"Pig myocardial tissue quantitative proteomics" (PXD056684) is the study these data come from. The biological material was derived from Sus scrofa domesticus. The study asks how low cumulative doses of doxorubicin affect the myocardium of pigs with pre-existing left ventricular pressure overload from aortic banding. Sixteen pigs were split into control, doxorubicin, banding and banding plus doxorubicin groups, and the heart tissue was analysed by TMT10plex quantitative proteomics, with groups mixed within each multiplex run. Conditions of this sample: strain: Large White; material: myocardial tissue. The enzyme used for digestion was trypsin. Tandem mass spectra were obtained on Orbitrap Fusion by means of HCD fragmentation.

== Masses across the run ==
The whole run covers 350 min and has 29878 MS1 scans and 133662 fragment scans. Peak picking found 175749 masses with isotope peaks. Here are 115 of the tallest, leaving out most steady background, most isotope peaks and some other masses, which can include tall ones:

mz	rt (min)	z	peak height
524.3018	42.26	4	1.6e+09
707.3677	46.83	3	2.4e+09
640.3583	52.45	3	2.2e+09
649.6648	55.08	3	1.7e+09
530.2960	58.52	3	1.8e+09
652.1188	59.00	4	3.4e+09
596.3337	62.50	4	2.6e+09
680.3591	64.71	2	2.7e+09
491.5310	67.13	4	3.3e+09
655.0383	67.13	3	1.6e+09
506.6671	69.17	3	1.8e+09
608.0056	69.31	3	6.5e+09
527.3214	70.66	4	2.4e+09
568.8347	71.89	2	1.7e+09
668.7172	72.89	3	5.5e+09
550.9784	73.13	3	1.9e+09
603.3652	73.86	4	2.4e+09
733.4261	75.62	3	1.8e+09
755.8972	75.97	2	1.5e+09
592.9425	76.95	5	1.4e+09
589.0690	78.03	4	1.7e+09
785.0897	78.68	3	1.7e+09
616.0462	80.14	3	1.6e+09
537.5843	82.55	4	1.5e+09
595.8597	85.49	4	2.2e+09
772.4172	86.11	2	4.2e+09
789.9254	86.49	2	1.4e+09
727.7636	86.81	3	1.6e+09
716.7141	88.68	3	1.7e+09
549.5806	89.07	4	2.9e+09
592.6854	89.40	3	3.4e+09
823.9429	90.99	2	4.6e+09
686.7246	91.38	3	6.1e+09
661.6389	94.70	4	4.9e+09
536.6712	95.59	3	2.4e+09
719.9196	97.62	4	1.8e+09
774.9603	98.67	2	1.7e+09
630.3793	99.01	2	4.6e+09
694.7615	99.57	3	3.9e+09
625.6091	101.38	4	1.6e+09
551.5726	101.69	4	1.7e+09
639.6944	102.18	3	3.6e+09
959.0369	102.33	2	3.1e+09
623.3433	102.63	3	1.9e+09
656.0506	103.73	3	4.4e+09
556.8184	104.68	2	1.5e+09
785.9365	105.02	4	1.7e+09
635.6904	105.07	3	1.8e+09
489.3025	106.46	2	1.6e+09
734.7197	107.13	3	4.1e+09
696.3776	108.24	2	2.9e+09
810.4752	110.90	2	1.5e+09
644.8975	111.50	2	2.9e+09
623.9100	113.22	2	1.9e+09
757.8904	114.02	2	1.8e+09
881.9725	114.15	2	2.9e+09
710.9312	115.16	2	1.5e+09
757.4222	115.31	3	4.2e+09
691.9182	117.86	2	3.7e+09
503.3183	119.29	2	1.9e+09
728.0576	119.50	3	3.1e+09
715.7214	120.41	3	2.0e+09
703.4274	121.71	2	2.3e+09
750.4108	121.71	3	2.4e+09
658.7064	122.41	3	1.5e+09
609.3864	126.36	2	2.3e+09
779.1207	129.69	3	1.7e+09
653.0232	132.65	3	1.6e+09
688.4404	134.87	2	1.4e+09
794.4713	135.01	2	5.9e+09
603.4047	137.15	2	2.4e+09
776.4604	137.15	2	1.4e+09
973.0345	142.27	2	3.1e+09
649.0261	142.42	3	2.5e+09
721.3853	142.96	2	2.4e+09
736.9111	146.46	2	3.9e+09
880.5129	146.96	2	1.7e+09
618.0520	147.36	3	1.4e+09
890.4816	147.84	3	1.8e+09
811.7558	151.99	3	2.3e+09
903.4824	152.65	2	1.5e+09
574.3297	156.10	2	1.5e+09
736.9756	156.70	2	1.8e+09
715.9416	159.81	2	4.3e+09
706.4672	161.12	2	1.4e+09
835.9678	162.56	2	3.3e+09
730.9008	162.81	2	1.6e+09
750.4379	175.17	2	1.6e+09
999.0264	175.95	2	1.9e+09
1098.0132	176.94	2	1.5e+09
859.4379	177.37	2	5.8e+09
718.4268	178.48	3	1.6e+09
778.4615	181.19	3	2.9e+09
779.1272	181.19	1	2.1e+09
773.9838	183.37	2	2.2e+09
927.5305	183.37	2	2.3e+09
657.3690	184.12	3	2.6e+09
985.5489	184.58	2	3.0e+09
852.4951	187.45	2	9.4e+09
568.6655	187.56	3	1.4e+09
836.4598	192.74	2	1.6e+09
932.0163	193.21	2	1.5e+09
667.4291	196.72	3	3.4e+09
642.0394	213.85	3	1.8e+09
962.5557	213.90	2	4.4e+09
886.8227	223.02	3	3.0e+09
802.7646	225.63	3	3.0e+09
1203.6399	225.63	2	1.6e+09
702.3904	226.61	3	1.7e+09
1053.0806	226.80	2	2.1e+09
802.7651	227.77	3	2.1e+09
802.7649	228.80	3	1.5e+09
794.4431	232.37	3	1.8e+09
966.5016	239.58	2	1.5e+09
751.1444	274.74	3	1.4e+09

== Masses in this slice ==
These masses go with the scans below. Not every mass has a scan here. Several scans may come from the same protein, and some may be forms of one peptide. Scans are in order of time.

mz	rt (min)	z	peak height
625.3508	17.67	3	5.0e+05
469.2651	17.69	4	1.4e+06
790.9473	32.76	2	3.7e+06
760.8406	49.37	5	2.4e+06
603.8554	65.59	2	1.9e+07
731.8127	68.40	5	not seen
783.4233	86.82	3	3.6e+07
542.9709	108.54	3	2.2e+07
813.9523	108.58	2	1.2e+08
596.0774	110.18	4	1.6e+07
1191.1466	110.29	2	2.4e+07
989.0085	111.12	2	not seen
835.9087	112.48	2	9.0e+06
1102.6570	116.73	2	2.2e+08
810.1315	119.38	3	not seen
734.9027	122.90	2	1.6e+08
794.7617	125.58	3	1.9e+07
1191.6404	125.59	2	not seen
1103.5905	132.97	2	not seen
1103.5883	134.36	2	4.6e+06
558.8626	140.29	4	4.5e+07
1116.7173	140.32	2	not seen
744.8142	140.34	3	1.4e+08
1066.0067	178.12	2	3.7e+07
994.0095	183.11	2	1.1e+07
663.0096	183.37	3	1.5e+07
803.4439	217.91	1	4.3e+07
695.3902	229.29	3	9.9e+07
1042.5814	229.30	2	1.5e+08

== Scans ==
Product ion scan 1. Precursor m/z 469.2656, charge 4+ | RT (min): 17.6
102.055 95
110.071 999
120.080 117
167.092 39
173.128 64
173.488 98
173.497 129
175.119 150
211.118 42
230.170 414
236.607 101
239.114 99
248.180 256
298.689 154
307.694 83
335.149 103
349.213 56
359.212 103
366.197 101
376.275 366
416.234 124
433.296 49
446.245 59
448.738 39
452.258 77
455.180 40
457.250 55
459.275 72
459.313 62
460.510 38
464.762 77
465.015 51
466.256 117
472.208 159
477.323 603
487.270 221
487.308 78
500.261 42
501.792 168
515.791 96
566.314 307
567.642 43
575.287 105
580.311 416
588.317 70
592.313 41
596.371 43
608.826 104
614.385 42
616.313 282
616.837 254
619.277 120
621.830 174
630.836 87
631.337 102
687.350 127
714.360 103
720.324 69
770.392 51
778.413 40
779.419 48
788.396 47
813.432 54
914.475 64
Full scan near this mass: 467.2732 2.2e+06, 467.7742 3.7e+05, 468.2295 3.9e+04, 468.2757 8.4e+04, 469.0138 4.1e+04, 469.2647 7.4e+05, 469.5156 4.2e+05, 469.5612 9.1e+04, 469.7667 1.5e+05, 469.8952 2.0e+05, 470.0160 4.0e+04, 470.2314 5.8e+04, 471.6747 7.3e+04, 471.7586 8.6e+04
Annotated peaks: 376.275 = y1+, 477.323 = y2+, 614.385 = y3+, 307.694 = y3++, 359.212 = b1+, 446.245 = b2+, 575.287 = b3+, 366.197 = b4++, 466.256 = b6++, 515.791 = b7++, 580.311 = b8++, 630.836 = b9++, 500.261 = b11+++, 459.313 = y2-H2O+, 596.371 = y3-H2O+, 298.689 = y3-H2O++, 349.213 = y4-H2O++, 714.360 = b4-NH3+, 813.432 = b5-NH3+, 914.475 = b6-NH3+, 457.250 = b6-H2O++, 621.830 = b9-H2O++, 464.762 = precursor-H2O++++, 211.118 = int(TH-CO), 239.114 = int(TH), 102.055 = Imm-E, 110.071 = Imm-H, 230.170 = tag ion, 465.015 = precursor-H2O++++ M+1, 631.337 = b9++ M+1
Likeliest peptide: [+229.1629]-ESERVTVETHTK[+229.1629] (0.99)
Likely also present: [+229.1629]-EGAEATFHC[+57.0215]R, 3+, precursor 469.56. Ions: 175.119 = y1+, 335.149 = y2+, 416.234 = b2+, 472.208 = y3+, 487.270 = b3+, 616.313 = b4+, 619.277 = y4+, 687.350 = b5+, 720.324 = y5+, 788.396 = b6+

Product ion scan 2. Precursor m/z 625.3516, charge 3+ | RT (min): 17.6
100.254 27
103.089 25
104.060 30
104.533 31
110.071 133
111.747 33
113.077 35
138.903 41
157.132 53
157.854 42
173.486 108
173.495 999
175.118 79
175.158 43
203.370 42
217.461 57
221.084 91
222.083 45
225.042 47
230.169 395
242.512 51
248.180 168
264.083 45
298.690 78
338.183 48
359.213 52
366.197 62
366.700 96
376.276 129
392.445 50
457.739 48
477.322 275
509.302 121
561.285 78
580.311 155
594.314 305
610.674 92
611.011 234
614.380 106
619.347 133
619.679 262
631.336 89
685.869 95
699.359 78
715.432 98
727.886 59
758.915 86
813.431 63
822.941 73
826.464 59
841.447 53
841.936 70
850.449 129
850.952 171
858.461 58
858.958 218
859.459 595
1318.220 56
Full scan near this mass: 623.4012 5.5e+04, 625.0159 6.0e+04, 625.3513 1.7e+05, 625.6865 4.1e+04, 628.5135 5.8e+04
Same neutral mass as scan 1, at another charge and at about the same time. The peaks in common include that scan's b1+, b4++, b8++, y1+, y2+ and y3+.
Annotated peaks: 376.276 = y1+, 477.322 = y2+, 614.380 = y3+, 715.432 = y4+, 359.213 = b1+, 366.197 = b4++, 580.311 = b8++, 699.359 = b10++, 298.690 = y3-H2O++, 826.464 = y5-H2O+, 813.431 = b5-NH3+, 457.739 = b6-NH3++, 619.347 = precursor-H2O+++, 619.679 = precursor-NH3+++, 110.071 = Imm-H, 230.169 = tag ion
Likeliest peptide: [+229.1629]-ESERVTVETHTK[+229.1629] (0.99)

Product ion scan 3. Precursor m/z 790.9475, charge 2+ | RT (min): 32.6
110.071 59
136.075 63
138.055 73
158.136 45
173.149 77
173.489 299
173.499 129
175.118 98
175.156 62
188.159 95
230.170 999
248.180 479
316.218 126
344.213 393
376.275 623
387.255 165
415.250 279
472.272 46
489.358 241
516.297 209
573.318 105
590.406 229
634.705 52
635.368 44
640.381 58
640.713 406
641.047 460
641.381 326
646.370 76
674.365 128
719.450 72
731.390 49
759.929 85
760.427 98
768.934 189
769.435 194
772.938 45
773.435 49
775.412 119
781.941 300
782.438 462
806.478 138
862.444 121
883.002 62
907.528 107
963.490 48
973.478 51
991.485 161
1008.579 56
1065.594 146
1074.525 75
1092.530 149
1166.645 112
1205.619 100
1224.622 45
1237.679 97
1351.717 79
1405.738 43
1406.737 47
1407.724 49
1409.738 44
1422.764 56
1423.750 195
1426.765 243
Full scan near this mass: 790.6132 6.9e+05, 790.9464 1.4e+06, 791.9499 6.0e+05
Annotated peaks: 376.275 = y1+, 489.358 = y2+, 590.406 = y3+, 719.450 = y4+, 806.478 = y5+, 907.528 = y6+, 1008.579 = y7+, 1065.594 = y8+, 1166.645 = y9+, 1237.679 = y10+, 344.213 = b1+, 415.250 = b2+, 516.297 = b3+, 573.318 = b4+, 674.365 = b5+, 775.412 = b6+, 862.444 = b7+, 991.485 = b8+, 1092.530 = b9+, 1205.619 = b10+, 973.478 = b8-H2O+, 1074.525 = b9-H2O+, 316.218 = a1+, 387.255 = a2+, 646.370 = a5+, 963.490 = a8+, 781.941 = precursor-H2O++, 782.438 = precursor-NH3++, 230.170 = tag ion
Likeliest peptide: [+229.1629]-NATGTTSETIK[+229.1629] (0.99)

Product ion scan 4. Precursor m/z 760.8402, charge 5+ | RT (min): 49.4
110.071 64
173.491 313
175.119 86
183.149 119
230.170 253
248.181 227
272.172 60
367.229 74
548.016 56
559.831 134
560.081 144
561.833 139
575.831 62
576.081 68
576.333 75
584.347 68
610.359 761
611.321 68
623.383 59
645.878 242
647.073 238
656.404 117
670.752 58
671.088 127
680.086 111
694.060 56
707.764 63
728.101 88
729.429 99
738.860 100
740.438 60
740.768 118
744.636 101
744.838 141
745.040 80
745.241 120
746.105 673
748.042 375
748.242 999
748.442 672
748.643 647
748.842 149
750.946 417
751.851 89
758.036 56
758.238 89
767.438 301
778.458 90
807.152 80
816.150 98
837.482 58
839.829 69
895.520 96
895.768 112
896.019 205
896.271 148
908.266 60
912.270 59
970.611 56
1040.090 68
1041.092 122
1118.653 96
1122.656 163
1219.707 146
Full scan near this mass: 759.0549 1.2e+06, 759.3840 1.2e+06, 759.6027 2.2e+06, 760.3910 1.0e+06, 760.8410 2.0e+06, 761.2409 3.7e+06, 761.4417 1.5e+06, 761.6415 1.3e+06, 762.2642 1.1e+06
Annotated peaks: 175.119 = y1+, 272.172 = y2+, 611.321 = y5+, 1122.656 = y8+, 561.833 = y8++, 1219.707 = y9+, 610.359 = y9++, 645.878 = y10++, 750.946 = y12++, 623.383 = b12+++, 656.404 = b13+++, 680.086 = b14+++, 767.438 = b16+++, 837.482 = b18+++, 748.042 = precursor-CH4SO^5, 230.170 = tag ion, 748.242 = precursor-CH4SO^5 M+1, 748.442 = precursor-CH4SO^5 M+2, 748.643 = precursor-CH4SO^5 M+3
Likeliest peptide: [+229.1629]-GSGK[+229.1629]PSRPSK[+229.1629]PTVAM[+15.9949]DPIAPPGK[+229.1629]PQNPR (0.90)

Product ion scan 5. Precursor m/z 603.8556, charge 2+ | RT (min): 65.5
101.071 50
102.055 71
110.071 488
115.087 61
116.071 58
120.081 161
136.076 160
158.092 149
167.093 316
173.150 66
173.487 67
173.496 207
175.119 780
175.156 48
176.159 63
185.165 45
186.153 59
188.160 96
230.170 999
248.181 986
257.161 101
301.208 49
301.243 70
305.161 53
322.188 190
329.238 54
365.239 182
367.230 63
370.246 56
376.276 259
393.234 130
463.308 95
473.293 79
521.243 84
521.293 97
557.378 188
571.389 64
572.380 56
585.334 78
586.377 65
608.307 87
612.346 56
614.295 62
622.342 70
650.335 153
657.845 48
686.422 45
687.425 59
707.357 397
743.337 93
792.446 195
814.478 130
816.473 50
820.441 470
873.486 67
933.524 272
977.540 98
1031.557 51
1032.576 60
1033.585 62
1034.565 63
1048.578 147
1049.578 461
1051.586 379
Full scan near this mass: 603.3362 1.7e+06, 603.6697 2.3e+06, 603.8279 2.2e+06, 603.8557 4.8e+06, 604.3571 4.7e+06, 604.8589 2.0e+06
Annotated peaks: 175.119 = y1+, 557.378 = y5+, 686.422 = y6+, 814.478 = y7+, 393.234 = b1+, 521.293 = b2+, 650.335 = b3+, 707.357 = b4+, 820.441 = b5+, 933.524 = b6+, 158.092 = y1-NH3+, 257.161 = y2-NH3+, 370.246 = y3-NH3+, 365.239 = a1+, 622.342 = a3+, 792.446 = a5+, 101.071 = Imm-Q, 102.055 = Imm-E, 136.076 = Imm-Y, 230.170 = tag ion
Likeliest peptide: [+229.1629]-YQEGILVR (0.99)

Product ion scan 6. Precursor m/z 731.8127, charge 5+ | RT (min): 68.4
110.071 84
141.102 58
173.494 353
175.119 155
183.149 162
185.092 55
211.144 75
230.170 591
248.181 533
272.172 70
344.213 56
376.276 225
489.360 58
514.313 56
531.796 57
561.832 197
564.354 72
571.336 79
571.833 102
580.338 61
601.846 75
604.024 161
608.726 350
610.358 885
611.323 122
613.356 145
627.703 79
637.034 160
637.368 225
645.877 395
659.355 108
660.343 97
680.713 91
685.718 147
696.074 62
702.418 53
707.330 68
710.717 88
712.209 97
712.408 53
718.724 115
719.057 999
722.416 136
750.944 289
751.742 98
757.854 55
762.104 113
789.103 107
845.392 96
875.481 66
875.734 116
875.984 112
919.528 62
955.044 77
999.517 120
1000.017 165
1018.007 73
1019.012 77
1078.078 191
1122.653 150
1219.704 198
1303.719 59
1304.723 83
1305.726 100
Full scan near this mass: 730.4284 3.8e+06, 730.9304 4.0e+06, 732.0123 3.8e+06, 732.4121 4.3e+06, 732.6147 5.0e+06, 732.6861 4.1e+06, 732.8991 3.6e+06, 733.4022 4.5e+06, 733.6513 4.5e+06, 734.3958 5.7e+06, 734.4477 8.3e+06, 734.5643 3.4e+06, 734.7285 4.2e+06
Annotated peaks: 175.119 = y1+, 272.172 = y2+, 611.323 = y5+, 1122.653 = y8+, 561.832 = y8++, 1219.704 = y9+, 610.358 = y9++, 645.877 = y10++, 702.418 = y11++, 750.944 = y12++, 659.355 = b4+, 580.338 = b12+++, 919.528 = b13++, 613.356 = b13+++, 955.044 = b14++, 637.034 = b14+++, 680.713 = b15+++, 1078.078 = b16++, 719.057 = b16+++, 789.103 = b18+++, 601.846 = y9-NH3++, 637.368 = y10-NH3++, 183.149 = int(PI-CO), 185.092 = int(PS), 211.144 = int(PI), 230.170 = tag ion
Likeliest peptide: [+229.1629]-GSGK[+100.0160]PSRPSK[+229.1629]PTVAMDPIAPPGK[+229.1629]PQNPR (0.35)

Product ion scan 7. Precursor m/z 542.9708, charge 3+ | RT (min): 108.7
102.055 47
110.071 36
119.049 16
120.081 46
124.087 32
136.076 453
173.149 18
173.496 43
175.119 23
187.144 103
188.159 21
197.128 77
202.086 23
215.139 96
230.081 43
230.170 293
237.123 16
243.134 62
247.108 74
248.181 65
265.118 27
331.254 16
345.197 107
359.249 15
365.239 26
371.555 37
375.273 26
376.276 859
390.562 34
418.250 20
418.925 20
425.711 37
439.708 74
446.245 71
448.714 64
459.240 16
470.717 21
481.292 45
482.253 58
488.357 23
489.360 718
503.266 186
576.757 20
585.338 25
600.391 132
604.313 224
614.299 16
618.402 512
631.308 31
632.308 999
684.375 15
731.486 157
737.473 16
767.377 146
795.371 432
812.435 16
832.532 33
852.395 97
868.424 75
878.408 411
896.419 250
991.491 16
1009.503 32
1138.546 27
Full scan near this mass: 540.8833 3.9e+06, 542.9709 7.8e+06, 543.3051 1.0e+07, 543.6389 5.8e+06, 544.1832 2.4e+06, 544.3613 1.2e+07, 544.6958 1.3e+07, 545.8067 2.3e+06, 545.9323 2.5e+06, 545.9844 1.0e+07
Annotated peaks: 376.276 = y1+, 489.360 = y2+, 618.402 = y3+, 731.486 = y4+, 832.532 = y5+, 345.197 = b1+, 446.245 = b2+, 503.266 = b3+, 632.308 = b4+, 795.371 = b5+, 896.419 = b6+, 1009.503 = b7+, 1138.546 = b8+, 359.249 = y1-NH3+, 600.391 = y3-H2O+, 614.299 = b4-H2O+, 878.408 = b6-H2O+, 991.491 = b7-H2O+, 418.250 = a2+, 604.313 = a4+, 767.377 = a5+, 868.424 = a6+, 187.144 = int(TL-CO), 197.128 = int(TL-H2O), 215.139 = int(TL), 237.123 = int(YT-CO), 243.134 = int(LE), 247.108 = int(YT-H2O), 265.118 = int(YT), 102.055 = Imm-E, 136.076 = Imm-Y, 230.170 = tag ion
Likeliest peptide: [+229.1629]-DTGEYTLELK[+229.1629] (0.99)

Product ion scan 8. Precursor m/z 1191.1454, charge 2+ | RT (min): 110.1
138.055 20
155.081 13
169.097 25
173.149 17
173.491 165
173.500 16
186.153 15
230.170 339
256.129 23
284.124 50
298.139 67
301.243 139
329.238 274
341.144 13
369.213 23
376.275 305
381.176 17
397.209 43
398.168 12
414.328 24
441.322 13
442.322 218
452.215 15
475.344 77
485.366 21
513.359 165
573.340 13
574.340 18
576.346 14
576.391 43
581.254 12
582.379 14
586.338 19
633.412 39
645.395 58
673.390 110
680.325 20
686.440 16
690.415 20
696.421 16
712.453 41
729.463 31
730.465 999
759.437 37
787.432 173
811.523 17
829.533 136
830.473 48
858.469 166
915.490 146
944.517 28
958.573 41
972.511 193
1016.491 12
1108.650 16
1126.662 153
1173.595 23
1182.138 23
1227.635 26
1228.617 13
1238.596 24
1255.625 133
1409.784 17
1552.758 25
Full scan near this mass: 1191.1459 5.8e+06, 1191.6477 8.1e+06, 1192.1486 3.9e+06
Annotated peaks: 376.275 = y1+, 475.344 = y2+, 576.391 = y3+, 633.412 = y4+, 730.465 = y5+, 829.533 = y6+, 958.573 = y7+, 1126.662 = y9+, 1409.784 = y12+, 329.238 = b1+, 442.322 = b2+, 513.359 = b3+, 673.390 = b4+, 787.432 = b5+, 858.469 = b6+, 915.490 = b7+, 972.511 = b8+, 1255.625 = b11+, 1552.758 = b14+, 712.453 = y5-H2O+, 811.523 = y6-H2O+, 1108.650 = y9-H2O+, 1238.596 = b11-NH3+, 301.243 = a1+, 414.328 = a2+, 485.366 = a3+, 645.395 = a4+, 759.437 = a5+, 830.473 = a6+, 944.517 = a8+, 1227.635 = a11+, 1182.138 = precursor-H2O++, 155.081 = int(GP), 169.097 = int(PA), 256.129 = int(PGT), 284.124 = int(PGE), 298.139 = int(EPA), 341.144 = int(GPGE), 381.176 = int(PGEP), 397.209 = int(PAEV), 452.215 = int(PGEPA), 581.254 = int(PGEPAE), 230.170 = tag ion
Likeliest peptide: [+229.1629]-VLAC[+57.0215]NAGGPGEPAEVPGTVK[+229.1629] (0.99)

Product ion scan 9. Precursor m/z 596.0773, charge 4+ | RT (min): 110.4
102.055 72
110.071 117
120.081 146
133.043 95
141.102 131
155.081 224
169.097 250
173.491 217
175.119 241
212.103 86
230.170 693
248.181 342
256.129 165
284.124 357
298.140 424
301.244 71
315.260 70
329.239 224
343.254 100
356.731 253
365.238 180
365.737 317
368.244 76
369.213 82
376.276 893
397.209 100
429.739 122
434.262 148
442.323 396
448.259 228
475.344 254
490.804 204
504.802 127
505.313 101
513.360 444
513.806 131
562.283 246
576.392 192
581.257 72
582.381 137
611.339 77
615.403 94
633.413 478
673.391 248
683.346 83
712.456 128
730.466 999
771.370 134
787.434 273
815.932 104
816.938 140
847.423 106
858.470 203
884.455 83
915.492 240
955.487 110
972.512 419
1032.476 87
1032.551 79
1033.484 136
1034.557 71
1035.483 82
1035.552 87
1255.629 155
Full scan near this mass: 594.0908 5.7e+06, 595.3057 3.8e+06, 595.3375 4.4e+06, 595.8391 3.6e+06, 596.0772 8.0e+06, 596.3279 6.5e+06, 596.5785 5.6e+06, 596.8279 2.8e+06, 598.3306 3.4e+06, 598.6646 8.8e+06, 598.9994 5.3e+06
Same neutral mass as scan 8, in a different charge state and at about the same time. Shared peaks include scan 8's b7+, b8+, b11+, y1+, y2+, y3+, y4+ and y5+.
Annotated peaks: 376.276 = y1+, 475.344 = y2+, 576.392 = y3+, 633.413 = y4+, 730.466 = y5+, 365.737 = y5++, 329.239 = b1+, 442.323 = b2+, 513.360 = b3+, 673.391 = b4+, 787.434 = b5+, 858.470 = b6+, 915.492 = b7+, 972.512 = b8+, 1255.629 = b11+, 615.403 = y4-H2O+, 712.456 = y5-H2O+, 356.731 = y5-H2O++, 955.487 = b8-NH3+, 301.244 = a1+, 141.102 = int(PA-CO), 155.081 = int(GP), 169.097 = int(PA), 212.103 = int(GGP), 256.129 = int(PGT), 284.124 = int(PGE), 298.140 = int(EPA), 397.209 = int(PAEV), 581.257 = int(PGEPAE), 102.055 = Imm-E, 133.043 = Imm-C(cam), 230.170 = tag ion
Likeliest peptide: [+229.1629]-VLAC[+57.0215]NAGGPGEPAEVPGTVK[+229.1629] (0.99)

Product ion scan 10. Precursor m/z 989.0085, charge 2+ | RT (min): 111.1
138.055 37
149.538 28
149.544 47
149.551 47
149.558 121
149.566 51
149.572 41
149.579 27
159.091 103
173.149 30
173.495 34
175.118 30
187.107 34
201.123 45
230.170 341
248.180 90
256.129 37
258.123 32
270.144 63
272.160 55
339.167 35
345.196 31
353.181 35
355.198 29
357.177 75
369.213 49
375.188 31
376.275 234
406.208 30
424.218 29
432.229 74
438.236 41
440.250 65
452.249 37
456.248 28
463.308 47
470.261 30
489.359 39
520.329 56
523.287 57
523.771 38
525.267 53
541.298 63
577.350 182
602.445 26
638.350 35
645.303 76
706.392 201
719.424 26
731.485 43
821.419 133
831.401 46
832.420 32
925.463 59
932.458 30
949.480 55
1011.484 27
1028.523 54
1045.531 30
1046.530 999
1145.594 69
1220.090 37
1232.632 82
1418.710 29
Annotated peaks: 376.275 = y1+, 463.308 = y2+, 520.329 = y3+, 577.350 = y4+, 706.392 = y5+, 821.419 = y6+, 949.480 = y7+, 1046.530 = y8+, 523.771 = y8++, 1145.594 = y9+, 1232.632 = y10+, 1418.710 = y11+, 375.188 = b4+, 832.420 = b8+, 932.458 = y7-NH3+, 270.144 = b3-H2O+, 357.177 = b4-H2O+, 470.261 = b5-H2O+, 541.298 = b6-H2O+, 187.107 = int(SV), 201.123 = int(SL), 258.123 = int(AW), 272.160 = int(SLA), 159.091 = Imm-W, 230.170 = tag ion
Likeliest peptide: TSVSLAWSVPQDEGGSK[+229.1629] (0.99)

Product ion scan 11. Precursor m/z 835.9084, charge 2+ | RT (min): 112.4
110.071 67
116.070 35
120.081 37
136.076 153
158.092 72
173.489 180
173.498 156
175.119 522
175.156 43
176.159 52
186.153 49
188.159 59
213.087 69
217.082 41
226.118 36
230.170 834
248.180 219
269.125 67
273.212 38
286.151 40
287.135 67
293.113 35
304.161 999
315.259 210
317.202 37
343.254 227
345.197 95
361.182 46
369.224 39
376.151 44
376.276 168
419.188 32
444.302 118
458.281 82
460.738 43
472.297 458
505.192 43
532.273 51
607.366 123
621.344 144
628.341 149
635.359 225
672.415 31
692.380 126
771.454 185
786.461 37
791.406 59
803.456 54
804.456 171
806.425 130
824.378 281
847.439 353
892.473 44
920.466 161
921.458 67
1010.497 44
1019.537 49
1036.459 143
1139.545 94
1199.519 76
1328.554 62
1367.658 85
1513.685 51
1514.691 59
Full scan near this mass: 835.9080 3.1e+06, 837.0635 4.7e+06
Annotated peaks: 175.119 = y1+, 304.161 = y2+, 419.188 = y3+, 532.273 = y4+, 824.378 = y6+, 1036.459 = y8+, 1199.519 = y9+, 1328.554 = y10+, 343.254 = b1+, 472.297 = b2+, 635.359 = b3+, 847.439 = b5+, 1010.497 = b6+, 1139.545 = b7+, 1367.658 = b9+, 158.092 = y1-NH3+, 286.151 = y2-H2O+, 287.135 = y2-NH3+, 315.259 = a1+, 444.302 = a2+, 607.366 = a3+, 213.087 = int(PD), 293.113 = int(EY), 376.151 = int(YPD), 505.192 = int(EYPD), 136.076 = Imm-Y, 230.170 = tag ion
Likeliest peptide: [+229.1629]-LEYPDYELDER (0.99)

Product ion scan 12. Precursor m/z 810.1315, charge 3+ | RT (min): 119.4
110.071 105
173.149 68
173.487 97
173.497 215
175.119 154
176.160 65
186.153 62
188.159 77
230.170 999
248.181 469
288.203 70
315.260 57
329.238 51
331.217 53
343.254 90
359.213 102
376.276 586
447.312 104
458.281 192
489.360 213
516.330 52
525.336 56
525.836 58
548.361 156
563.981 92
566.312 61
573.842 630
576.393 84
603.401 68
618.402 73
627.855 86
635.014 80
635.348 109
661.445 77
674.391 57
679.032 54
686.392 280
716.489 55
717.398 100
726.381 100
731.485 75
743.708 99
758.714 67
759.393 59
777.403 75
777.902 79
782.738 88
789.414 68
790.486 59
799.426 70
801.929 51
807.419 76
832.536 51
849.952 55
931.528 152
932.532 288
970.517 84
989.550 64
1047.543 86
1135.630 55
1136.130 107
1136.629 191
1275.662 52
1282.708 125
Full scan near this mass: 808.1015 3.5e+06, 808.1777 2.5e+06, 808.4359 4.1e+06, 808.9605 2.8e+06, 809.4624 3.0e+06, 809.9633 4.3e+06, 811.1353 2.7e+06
Compared with scan 7, the neutral mass is about 801.48 Da heavier. The peaks in common include scan 7's y1+, y2+, y3+, y4+ and y5+.
Annotated peaks: 376.276 = y1+, 489.360 = y2+, 618.402 = y3+, 731.485 = y4+, 832.536 = y5+, 1282.708 = y9+, 359.213 = b1+, 674.391 = b4+, 516.330 = b5++, 573.842 = b6++, 717.398 = b9++, 970.517 = b13++, 331.217 = a1+, 230.170 = tag ion
Likeliest peptide: [+229.1629]-ETTIK[+229.1629]DTGEYTLELK[+229.1629] (0.99)

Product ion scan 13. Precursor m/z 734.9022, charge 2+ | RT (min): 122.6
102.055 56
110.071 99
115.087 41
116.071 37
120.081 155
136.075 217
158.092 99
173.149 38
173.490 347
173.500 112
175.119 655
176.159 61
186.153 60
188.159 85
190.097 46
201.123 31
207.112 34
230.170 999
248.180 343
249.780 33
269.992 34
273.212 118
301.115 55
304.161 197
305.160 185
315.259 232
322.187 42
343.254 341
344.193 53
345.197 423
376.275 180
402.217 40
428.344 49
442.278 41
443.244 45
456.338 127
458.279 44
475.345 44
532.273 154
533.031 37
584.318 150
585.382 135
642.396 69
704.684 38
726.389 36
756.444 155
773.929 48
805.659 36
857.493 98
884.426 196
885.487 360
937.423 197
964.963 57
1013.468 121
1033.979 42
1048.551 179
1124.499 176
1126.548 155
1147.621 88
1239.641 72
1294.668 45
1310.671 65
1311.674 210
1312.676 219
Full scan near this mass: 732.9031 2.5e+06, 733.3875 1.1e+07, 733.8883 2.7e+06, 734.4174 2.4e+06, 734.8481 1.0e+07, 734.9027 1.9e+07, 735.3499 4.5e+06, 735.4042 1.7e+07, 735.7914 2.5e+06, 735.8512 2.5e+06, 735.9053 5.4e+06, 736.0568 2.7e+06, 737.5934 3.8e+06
Annotated peaks: 175.119 = y1+, 322.187 = y2+, 584.318 = y4+, 884.426 = y7+, 1013.468 = y8+, 1126.548 = y9+, 343.254 = b1+, 456.338 = b2+, 585.382 = b3+, 642.396 = b4+, 756.444 = b5+, 885.487 = b6+, 1048.551 = b7+, 1147.621 = b8+, 158.092 = y1-NH3+, 305.160 = y2-NH3+, 315.259 = a1+, 428.344 = a2+, 857.493 = a6+, 726.389 = precursor-NH3++, 301.115 = int(EGN), 102.055 = Imm-E, 120.081 = Imm-F, 136.075 = Imm-Y, 230.170 = tag ion
Likeliest peptide: [+229.1629]-LIEGNEYVFR (0.99)

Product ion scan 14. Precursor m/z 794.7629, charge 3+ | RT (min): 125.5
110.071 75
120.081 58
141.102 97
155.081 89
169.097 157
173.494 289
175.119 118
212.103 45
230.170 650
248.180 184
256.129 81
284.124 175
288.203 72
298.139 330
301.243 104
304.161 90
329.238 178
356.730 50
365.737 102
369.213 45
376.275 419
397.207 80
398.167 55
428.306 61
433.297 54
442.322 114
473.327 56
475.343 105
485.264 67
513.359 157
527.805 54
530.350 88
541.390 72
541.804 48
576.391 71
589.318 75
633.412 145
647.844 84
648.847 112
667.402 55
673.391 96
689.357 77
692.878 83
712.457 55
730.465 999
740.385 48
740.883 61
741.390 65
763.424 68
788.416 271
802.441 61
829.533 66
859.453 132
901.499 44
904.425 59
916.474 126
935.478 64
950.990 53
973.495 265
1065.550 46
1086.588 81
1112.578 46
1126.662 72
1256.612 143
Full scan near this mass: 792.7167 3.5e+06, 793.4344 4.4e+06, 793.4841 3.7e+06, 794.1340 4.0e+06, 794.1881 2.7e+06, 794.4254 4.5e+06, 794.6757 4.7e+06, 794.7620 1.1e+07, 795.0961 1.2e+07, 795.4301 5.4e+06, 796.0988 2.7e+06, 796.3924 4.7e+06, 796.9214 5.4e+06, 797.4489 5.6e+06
Compared with scan 9, the neutral mass is about 0.99 Da heavier. The peaks in common include that scan's b3+, b4+, y1+, y2+, y3+, y4+, y5+ and y5++. Shifted by that mass: that scan's b5+ to 788.416, b6+ to 859.453, b7+ to 916.474, b8+ to 973.495, b11+ to 1256.612.
Annotated peaks: 376.275 = y1+, 475.343 = y2+, 576.391 = y3+, 633.412 = y4+, 730.465 = y5+, 365.737 = y5++, 829.533 = y6+, 1126.662 = y9+, 329.238 = b1+, 442.322 = b2+, 513.359 = b3+, 673.391 = b4+, 788.416 = b5+, 859.453 = b6+, 916.474 = b7+, 973.495 = b8+, 1256.612 = b11+, 712.457 = y5-H2O+, 356.730 = y5-H2O++, 301.243 = a1+, 141.102 = int(PA-CO), 155.081 = int(GP), 169.097 = int(PA), 212.103 = int(GGP), 256.129 = int(PGT), 284.124 = int(PGE), 298.139 = int(EPA), 397.207 = int(PAEV), 230.170 = tag ion
Likeliest peptide: [+229.1629]-VLAC[+57.0215]N[+0.9840]AGGPGEPAEVPGTVK[+229.1629] (0.99)

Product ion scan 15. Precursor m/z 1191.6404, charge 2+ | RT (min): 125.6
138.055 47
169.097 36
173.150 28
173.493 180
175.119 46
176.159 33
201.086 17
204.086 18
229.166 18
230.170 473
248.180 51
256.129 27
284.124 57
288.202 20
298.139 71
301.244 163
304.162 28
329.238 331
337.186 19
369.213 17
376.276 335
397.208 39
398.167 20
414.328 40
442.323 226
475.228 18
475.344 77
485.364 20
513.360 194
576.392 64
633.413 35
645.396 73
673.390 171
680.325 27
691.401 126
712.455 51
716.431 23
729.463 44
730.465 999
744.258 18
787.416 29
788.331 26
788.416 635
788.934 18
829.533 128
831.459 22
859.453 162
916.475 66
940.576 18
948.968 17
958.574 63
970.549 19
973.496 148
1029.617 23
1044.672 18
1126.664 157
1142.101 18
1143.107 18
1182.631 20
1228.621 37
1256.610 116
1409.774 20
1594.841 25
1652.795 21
The same neutral mass as scan 14, in a different charge state and at about the same time. Recurring here: scan 14's b11+, y1+, y2+, y3+, y4+, y5+, y6+ and y9+.
Annotated peaks: 376.276 = y1+, 475.344 = y2+, 576.392 = y3+, 633.413 = y4+, 730.465 = y5+, 829.533 = y6+, 958.574 = y7+, 1029.617 = y8+, 1126.664 = y9+, 1409.774 = y12+, 329.238 = b1+, 442.323 = b2+, 513.360 = b3+, 673.390 = b4+, 788.416 = b5+, 859.453 = b6+, 916.475 = b7+, 973.496 = b8+, 1256.610 = b11+, 712.455 = y5-H2O+, 788.934 = y15-H2O++, 301.244 = a1+, 414.328 = a2+, 485.364 = a3+, 645.396 = a4+, 831.459 = a6+, 1228.621 = a11+, 1182.631 = precursor-H2O++, 169.097 = int(PA), 201.086 = int(AE), 256.129 = int(PGT), 284.124 = int(PGE), 298.139 = int(EPA), 397.208 = int(PAEV), 230.170 = tag ion
Likeliest peptide: [+229.1629]-VLAC[+57.0215]N[+0.9840]AGGPGEPAEVPGTVK[+229.1629] (0.99)

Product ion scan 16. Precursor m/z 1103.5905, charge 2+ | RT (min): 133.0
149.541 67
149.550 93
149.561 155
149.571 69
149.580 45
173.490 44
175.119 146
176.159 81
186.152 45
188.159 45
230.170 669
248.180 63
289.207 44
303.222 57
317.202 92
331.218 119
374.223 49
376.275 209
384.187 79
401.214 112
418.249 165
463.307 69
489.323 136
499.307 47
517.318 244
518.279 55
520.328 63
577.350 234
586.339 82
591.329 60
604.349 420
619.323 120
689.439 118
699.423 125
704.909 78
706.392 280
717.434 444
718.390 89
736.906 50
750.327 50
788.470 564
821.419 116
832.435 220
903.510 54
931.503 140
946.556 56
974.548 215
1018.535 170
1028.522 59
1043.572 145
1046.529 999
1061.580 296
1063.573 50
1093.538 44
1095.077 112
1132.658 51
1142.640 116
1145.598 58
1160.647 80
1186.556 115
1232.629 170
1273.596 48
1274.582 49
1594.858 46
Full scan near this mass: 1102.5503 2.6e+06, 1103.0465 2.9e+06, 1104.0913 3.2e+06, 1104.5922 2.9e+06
Compared with scan 10, the neutral mass is about 229.16 Da heavier. The peaks in common include scan 10's y2+, y3+, y4+, y5+, y6+, y8+, y9+ and y10+. Moved by the same mass: that scan's b4+ to 604.349, b8+ to 1061.580.
Annotated peaks: 376.275 = y1+, 463.307 = y2+, 520.328 = y3+, 577.350 = y4+, 706.392 = y5+, 821.419 = y6+, 1046.529 = y8+, 1145.598 = y9+, 1232.629 = y10+, 331.218 = b1+, 418.249 = b2+, 517.318 = b3+, 604.349 = b4+, 717.434 = b5+, 788.470 = b6+, 974.548 = b7+, 1061.580 = b8+, 1160.647 = b9+, 1028.522 = y8-H2O+, 499.307 = b3-H2O+, 586.339 = b4-H2O+, 699.423 = b5-H2O+, 1043.572 = b8-H2O+, 1142.640 = b9-H2O+, 303.222 = a1+, 489.323 = a3+, 689.439 = a5+, 946.556 = a7+, 1132.658 = a9+, 1095.077 = precursor-NH3++, 230.170 = tag ion
Likeliest peptide: [+229.1629]-TSVSLAWSVPQDEGGSK[+229.1629] (0.99)

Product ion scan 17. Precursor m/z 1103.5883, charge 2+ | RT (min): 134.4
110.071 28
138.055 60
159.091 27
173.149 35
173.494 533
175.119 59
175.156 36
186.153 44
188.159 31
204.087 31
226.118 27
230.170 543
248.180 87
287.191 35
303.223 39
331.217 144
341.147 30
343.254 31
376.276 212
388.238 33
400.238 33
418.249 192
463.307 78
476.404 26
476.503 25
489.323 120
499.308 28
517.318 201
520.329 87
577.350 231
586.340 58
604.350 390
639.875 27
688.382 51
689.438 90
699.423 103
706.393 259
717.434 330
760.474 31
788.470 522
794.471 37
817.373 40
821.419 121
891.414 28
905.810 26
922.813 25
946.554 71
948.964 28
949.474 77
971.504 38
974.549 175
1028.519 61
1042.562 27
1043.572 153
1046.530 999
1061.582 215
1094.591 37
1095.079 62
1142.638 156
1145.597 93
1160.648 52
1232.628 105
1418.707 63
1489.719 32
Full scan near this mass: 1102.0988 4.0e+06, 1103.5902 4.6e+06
Same precursor as scan 16. The peaks in common include that scan's y2+, y3+, y4+, y5+, y6+, y8+, y9+ and y10+.
Annotated peaks: 376.276 = y1+, 463.307 = y2+, 520.329 = y3+, 577.350 = y4+, 706.393 = y5+, 821.419 = y6+, 949.474 = y7+, 1046.530 = y8+, 1145.597 = y9+, 1232.628 = y10+, 1418.707 = y11+, 331.217 = b1+, 418.249 = b2+, 517.318 = b3+, 604.350 = b4+, 717.434 = b5+, 788.470 = b6+, 974.549 = b7+, 1061.582 = b8+, 1160.648 = b9+, 688.382 = y5-H2O+, 1028.519 = y8-H2O+, 400.238 = b2-H2O+, 499.308 = b3-H2O+, 586.340 = b4-H2O+, 699.423 = b5-H2O+, 1043.572 = b8-H2O+, 1142.638 = b9-H2O+, 303.223 = a1+, 489.323 = a3+, 689.438 = a5+, 760.474 = a6+, 946.554 = a7+, 1094.591 = precursor-H2O++, 1095.079 = precursor-NH3++, 226.118 = int(PQ), 341.147 = int(PQD), 159.091 = Imm-W, 230.170 = tag ion
Likeliest peptide: [+229.1629]-TSVSLAWSVPQDEGGSK[+229.1629] (0.99)

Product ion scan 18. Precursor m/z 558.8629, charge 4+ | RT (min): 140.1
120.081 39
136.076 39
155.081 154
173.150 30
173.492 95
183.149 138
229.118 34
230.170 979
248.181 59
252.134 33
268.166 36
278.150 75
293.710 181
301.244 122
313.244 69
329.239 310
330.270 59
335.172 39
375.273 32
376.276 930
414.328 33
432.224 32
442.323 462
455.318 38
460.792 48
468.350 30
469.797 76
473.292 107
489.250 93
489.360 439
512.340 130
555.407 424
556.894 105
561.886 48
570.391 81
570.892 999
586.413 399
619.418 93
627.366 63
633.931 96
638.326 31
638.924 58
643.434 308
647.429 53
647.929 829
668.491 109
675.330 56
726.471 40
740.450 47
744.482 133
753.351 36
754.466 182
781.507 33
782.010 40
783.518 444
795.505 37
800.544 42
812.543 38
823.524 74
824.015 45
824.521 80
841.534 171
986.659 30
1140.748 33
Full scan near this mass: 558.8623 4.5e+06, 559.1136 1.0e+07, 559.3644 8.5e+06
Annotated peaks: 376.276 = y1+, 489.360 = y2+, 586.413 = y3+, 293.710 = y3++, 643.434 = y4+, 744.482 = y5+, 841.534 = y6+, 469.797 = y7++, 329.239 = b1+, 442.323 = b2+, 555.407 = b3+, 668.491 = b4+, 783.518 = b5+, 570.892 = b6++, 619.418 = b7++, 647.929 = b8++, 795.505 = b11++, 824.015 = b12++, 726.471 = y5-H2O+, 823.524 = y6-H2O+, 460.792 = y7-H2O++, 561.886 = b6-H2O++, 638.924 = b8-H2O++, 301.244 = a1+, 414.328 = a2+, 155.081 = int(PG), 229.118 = int(LD), 252.134 = int(PGP), 268.166 = int(GPI), 455.318 = int(K[+229.1629]P), 473.292 = int(DK[+229.1629]), 512.340 = int(K[+229.1629]PG), 627.366 = int(DK[+229.1629]PG), 230.170 = tag ion, 824.521 = b12++ M+1
Likeliest peptide: [+229.1629]-VIILDK[+229.1629]PGPPTGPIK[+229.1629] (0.99)

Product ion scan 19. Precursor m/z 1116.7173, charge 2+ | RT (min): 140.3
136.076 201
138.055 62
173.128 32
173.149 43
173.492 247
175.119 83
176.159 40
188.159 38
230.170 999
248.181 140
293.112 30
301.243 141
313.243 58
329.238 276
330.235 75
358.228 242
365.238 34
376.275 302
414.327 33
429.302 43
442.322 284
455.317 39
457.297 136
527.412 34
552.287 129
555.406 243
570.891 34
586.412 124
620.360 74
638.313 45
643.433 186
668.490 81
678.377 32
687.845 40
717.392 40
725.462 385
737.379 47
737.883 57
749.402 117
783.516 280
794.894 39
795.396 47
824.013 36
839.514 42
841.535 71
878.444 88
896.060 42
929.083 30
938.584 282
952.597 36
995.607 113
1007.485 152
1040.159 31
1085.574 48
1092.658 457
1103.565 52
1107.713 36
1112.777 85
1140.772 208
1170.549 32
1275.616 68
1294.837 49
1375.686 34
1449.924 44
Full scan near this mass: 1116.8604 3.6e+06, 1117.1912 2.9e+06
Same neutral mass as scan 18, in a different charge state and at about the same time. The peaks in common include scan 18's b3+, b4+, b5+, b12++, y1+, y3+, y4+ and y6+.
Annotated peaks: 376.275 = y1+, 586.412 = y3+, 643.433 = y4+, 841.535 = y6+, 938.584 = y7+, 995.607 = y8+, 1092.658 = y9+, 1449.924 = y10+, 725.462 = y10++, 839.514 = y12++, 896.060 = y13++, 952.597 = y14++, 329.238 = b1+, 442.322 = b2+, 555.406 = b3+, 668.490 = b4+, 783.516 = b5+, 1140.772 = b6+, 1294.837 = b8+, 824.013 = b12++, 929.083 = b14++, 301.243 = a1+, 414.327 = a2+, 527.412 = a3+, 1112.777 = a6+, 1107.713 = precursor-H2O++, 455.317 = int(K[+229.1629]P), 230.170 = tag ion
Likeliest peptide: [+229.1629]-VIILDK[+229.1629]PGPPTGPIK[+229.1629] (0.99)

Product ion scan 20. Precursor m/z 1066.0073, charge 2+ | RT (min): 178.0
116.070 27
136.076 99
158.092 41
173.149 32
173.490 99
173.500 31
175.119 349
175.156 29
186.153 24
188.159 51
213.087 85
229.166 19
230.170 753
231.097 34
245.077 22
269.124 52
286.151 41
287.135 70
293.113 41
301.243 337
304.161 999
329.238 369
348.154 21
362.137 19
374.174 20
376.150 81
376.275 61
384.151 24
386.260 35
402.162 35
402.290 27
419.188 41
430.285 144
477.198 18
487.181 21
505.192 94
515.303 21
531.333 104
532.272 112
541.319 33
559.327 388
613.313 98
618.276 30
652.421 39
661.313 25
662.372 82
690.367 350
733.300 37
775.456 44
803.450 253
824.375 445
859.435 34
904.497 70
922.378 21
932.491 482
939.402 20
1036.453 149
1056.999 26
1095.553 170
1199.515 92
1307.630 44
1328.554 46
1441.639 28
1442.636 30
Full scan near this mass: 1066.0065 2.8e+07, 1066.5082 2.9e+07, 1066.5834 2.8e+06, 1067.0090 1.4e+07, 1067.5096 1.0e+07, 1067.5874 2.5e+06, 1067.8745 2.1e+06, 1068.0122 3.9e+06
Relative to scan 11, this peptide measures about 460.20 Da heavier. The peaks in common include scan 11's y1+, y2+, y3+, y4+, y6+, y8+, y9+ and y10+. Shifted by that mass: that scan's b1+ to 803.450 (b5+ here), b2+ to 932.491 (b6+ here), b3+ to 1095.553 (b7+ here), b5+ to 1307.630 (b9+ here).
Annotated peaks: 175.119 = y1+, 304.161 = y2+, 419.188 = y3+, 532.272 = y4+, 661.313 = y5+, 824.375 = y6+, 939.402 = y7+, 1036.453 = y8+, 1199.515 = y9+, 1328.554 = y10+, 1441.639 = y11+, 329.238 = b1+, 430.285 = b2+, 559.327 = b3+, 690.367 = b4+, 803.450 = b5+, 932.491 = b6+, 1095.553 = b7+, 1307.630 = b9+, 158.092 = y1-NH3+, 286.151 = y2-H2O+, 287.135 = y2-NH3+, 402.162 = y3-NH3+, 922.378 = y7-NH3+, 541.319 = b3-H2O+, 301.243 = a1+, 402.290 = a2+, 531.333 = a3+, 662.372 = a4+, 775.456 = a5+, 904.497 = a6+, 1056.999 = precursor-H2O++, 213.087 = int(PD), 231.097 = int(TE), 245.077 = int(DE), 293.113 = int(EY), 362.137 = int(TEM), 374.174 = int(EML), 376.150 = int(YPD), 505.192 = int(EYPD), 618.276 = int(PDYEL), 733.300 = int(PDYELD), 136.076 = Imm-Y, 230.170 = tag ion, 1442.636 = y11+ M+1
Likeliest peptide: [+229.1629]-VTEMLEYPDYELDER (0.99)

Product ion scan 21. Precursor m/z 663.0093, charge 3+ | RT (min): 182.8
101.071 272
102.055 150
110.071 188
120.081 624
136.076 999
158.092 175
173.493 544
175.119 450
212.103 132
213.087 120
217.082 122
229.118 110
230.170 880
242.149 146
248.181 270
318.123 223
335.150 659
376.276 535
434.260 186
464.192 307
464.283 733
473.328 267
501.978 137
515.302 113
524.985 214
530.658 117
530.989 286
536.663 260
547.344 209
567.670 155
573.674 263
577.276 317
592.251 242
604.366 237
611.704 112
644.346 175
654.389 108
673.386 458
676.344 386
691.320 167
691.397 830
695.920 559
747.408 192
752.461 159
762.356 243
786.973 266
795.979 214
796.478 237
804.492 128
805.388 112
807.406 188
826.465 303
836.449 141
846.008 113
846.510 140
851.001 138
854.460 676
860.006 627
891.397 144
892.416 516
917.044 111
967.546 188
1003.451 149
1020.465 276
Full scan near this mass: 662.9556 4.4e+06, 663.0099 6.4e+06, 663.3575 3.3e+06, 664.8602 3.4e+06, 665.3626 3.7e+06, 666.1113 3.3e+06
Annotated peaks: 175.119 = y1+, 335.150 = y2+, 464.192 = y3+, 577.276 = y4+, 676.344 = y5+, 805.388 = y6+, 892.416 = y7+, 434.260 = b2+, 547.344 = b3+, 604.366 = b4+, 691.397 = b5+, 854.460 = b6+, 967.546 = b7+, 158.092 = y1-NH3+, 318.123 = y2-NH3+, 1003.451 = y8-NH3+, 673.386 = b5-H2O+, 836.449 = b6-H2O+, 826.465 = a6+, 217.082 = int(SE), 229.118 = int(EV), 242.149 = int(LQ), 101.071 = Imm-Q, 102.055 = Imm-E, 120.081 = Imm-F, 136.076 = Imm-Y, 230.170 = tag ion
Likeliest peptide: [+229.1629]-FGIGSYLQSEVIEC[+57.0215]R (0.99)
Likely also present: [+229.1629]-K[+229.1629]K[+229.1629]MEADLSQLQTEVEEAVQEC[+57.0215]R, 5+, precursor 662.55. Ions: 592.251 = y4+, 691.320 = y5+, 762.356 = y6+, 891.397 = y7+

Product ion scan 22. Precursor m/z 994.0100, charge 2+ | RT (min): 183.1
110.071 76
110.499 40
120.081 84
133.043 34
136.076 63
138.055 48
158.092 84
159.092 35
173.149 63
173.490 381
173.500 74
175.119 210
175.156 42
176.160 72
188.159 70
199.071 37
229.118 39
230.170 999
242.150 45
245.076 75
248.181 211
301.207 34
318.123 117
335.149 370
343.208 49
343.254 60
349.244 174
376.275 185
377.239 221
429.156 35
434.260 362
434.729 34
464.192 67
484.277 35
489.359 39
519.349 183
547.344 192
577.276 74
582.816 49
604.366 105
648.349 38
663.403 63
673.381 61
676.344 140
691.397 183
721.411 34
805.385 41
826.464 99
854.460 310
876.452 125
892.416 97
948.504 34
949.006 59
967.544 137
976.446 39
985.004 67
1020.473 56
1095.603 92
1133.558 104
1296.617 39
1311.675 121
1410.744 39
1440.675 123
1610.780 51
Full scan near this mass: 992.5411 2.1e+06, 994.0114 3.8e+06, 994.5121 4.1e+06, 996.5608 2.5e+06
The same neutral mass as scan 21, at another charge and at about the same time. The peaks in common include that scan's b7+, y1+, y2+, y3+, y4+, y5+, y6+ and y7+.
Annotated peaks: 175.119 = y1+, 335.149 = y2+, 464.192 = y3+, 577.276 = y4+, 676.344 = y5+, 805.385 = y6+, 892.416 = y7+, 1020.473 = y8+, 1133.558 = y9+, 1296.617 = y10+, 1440.675 = y12+, 1610.780 = y14+, 377.239 = b1+, 434.260 = b2+, 547.344 = b3+, 604.366 = b4+, 691.397 = b5+, 854.460 = b6+, 967.544 = b7+, 1095.603 = b8+, 1311.675 = b10+, 1410.744 = b11+, 158.092 = y1-NH3+, 318.123 = y2-NH3+, 673.381 = b5-H2O+, 349.244 = a1+, 519.349 = a3+, 663.403 = a5+, 826.464 = a6+, 985.004 = precursor-H2O++, 229.118 = int(EV), 242.150 = int(LQ), 120.081 = Imm-F, 133.043 = Imm-C(cam), 136.076 = Imm-Y, 230.170 = tag ion
Likeliest peptide: [+229.1629]-FGIGSYLQSEVIEC[+57.0215]R (0.99)

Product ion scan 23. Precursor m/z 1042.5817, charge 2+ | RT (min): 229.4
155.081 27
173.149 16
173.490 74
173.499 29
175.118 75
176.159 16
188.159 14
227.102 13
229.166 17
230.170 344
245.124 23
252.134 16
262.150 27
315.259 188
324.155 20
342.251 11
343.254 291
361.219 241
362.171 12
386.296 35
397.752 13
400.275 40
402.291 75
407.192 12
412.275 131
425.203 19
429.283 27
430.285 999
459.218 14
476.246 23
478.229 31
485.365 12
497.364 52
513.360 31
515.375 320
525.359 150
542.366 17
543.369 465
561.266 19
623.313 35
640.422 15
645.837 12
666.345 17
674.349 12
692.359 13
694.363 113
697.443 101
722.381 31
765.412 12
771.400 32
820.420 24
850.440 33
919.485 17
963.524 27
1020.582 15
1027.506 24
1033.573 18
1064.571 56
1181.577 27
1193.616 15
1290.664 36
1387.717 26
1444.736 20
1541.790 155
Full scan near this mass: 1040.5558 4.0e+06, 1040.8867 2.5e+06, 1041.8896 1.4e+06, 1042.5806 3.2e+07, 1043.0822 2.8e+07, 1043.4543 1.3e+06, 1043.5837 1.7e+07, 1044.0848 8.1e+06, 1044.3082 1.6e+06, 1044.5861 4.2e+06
Annotated peaks: 175.118 = y1+, 262.150 = y2+, 361.219 = y3+, 476.246 = y4+, 623.313 = y5+, 722.381 = y6+, 850.440 = y7+, 963.524 = y8+, 1064.571 = y9+, 1193.616 = y10+, 1290.664 = y11+, 645.837 = y11++, 1387.717 = y12+, 694.363 = y12++, 1444.736 = y13+, 1541.790 = y14+, 771.400 = y14++, 343.254 = b1+, 430.285 = b2+, 543.369 = b3+, 640.422 = b4+, 697.443 = b5+, 1020.582 = b8+, 245.124 = y2-NH3+, 459.218 = y4-NH3+, 412.275 = b2-H2O+, 525.359 = b3-H2O+, 315.259 = a1+, 402.291 = a2+, 515.375 = a3+, 1033.573 = precursor-H2O++, 155.081 = int(PG), 227.102 = int(PE), 252.134 = int(PGP), 324.155 = int(PPE), 362.171 = int(VFD), 425.203 = int(PPET), 478.229 = int(PGPPE), 666.345 = int(PPETLQ), 230.170 = tag ion
Likeliest peptide: [+229.1629]-ISIPGPPETLQVFDVSR (0.99)

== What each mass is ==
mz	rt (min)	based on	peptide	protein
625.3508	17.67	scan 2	[+229.1629]-ESERVTVETHTK[+229.1629]	Titin (A0A8D1CN76)
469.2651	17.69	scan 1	[+229.1629]-ESERVTVETHTK[+229.1629]	Titin (A0A8D1CN76)
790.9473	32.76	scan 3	[+229.1629]-NATGTTSETIK[+229.1629]	Titin (A0A8D1CN76)
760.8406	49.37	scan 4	[+229.1629]-GSGK[+229.1629]PSRPSK[+229.1629]PTVAM[+15.9949]DPIAPPGK[+229.1629]PQNPR	Titin (A0A8D1CN76)
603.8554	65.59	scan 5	[+229.1629]-YQEGILVR	Titin (A0A8D1CN76)
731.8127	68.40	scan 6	[+229.1629]-GSGK[+100.0160]PSRPSK[+229.1629]PTVAMDPIAPPGK[+229.1629]PQNPR (only a guess)	Titin (A0A8D1CN76), if the peptide is right
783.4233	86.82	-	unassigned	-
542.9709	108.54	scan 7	[+229.1629]-DTGEYTLELK[+229.1629]	Titin (A0A8D1CN76)
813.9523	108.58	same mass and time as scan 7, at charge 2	[+229.1629]-DTGEYTLELK[+229.1629]	Titin (A0A8D1CN76)
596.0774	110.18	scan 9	[+229.1629]-VLAC[+57.0215]NAGGPGEPAEVPGTVK[+229.1629]	Titin (A0A8D1CN76)
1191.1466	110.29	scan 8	[+229.1629]-VLAC[+57.0215]NAGGPGEPAEVPGTVK[+229.1629]	Titin (A0A8D1CN76)
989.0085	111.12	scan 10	TSVSLAWSVPQDEGGSK[+229.1629]	Titin (A0A8D1CN76)
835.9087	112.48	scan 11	[+229.1629]-LEYPDYELDER	Titin (A0A8D1CN76)
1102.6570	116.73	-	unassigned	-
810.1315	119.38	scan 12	[+229.1629]-ETTIK[+229.1629]DTGEYTLELK[+229.1629]	Titin (A0A8D1CN76)
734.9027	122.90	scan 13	[+229.1629]-LIEGNEYVFR	Titin (A0A8D1CN76)
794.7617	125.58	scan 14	[+229.1629]-VLAC[+57.0215]N[+0.9840]AGGPGEPAEVPGTVK[+229.1629]	Titin (A0A8D1CN76)
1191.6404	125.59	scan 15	[+229.1629]-VLAC[+57.0215]N[+0.9840]AGGPGEPAEVPGTVK[+229.1629]	Titin (A0A8D1CN76)
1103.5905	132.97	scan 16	[+229.1629]-TSVSLAWSVPQDEGGSK[+229.1629]	Titin (A0A8D1CN76)
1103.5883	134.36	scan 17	[+229.1629]-TSVSLAWSVPQDEGGSK[+229.1629]	Titin (A0A8D1CN76)
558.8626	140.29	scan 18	[+229.1629]-VIILDK[+229.1629]PGPPTGPIK[+229.1629]	Titin (A0A8D1CN76)
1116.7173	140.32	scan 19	[+229.1629]-VIILDK[+229.1629]PGPPTGPIK[+229.1629]	Titin (A0A8D1CN76)
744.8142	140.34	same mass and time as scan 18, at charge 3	[+229.1629]-VIILDK[+229.1629]PGPPTGPIK[+229.1629]	Titin (A0A8D1CN76)
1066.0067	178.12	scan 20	[+229.1629]-VTEMLEYPDYELDER	Titin (A0A8D1CN76)
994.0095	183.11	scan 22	[+229.1629]-FGIGSYLQSEVIEC[+57.0215]R	Titin (A0A8D1CN76)
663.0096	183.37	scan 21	[+229.1629]-FGIGSYLQSEVIEC[+57.0215]R	Titin (A0A8D1CN76)
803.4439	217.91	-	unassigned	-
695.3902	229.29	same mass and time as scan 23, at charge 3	[+229.1629]-ISIPGPPETLQVFDVSR	Titin (A0A8D1CN76)
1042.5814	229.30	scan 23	[+229.1629]-ISIPGPPETLQVFDVSR	Titin (A0A8D1CN76)

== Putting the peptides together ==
- Scans 1, 2, 3, 4, 5, 7, 8, 9, 10, 11, 12, 13, 14, 15, 16, 17, 18, 19, 20, 21, 22 and 23: 14 peptides of Titin (A0A8D1CN76). These scans cover residues 23378-23389, 23397-23437, 23493-23502, 23509-23523, 23526-23542, 23610-23637, 23644-23660 and 23704-23746 of its 27023 residues. Scan 6 may belong here too.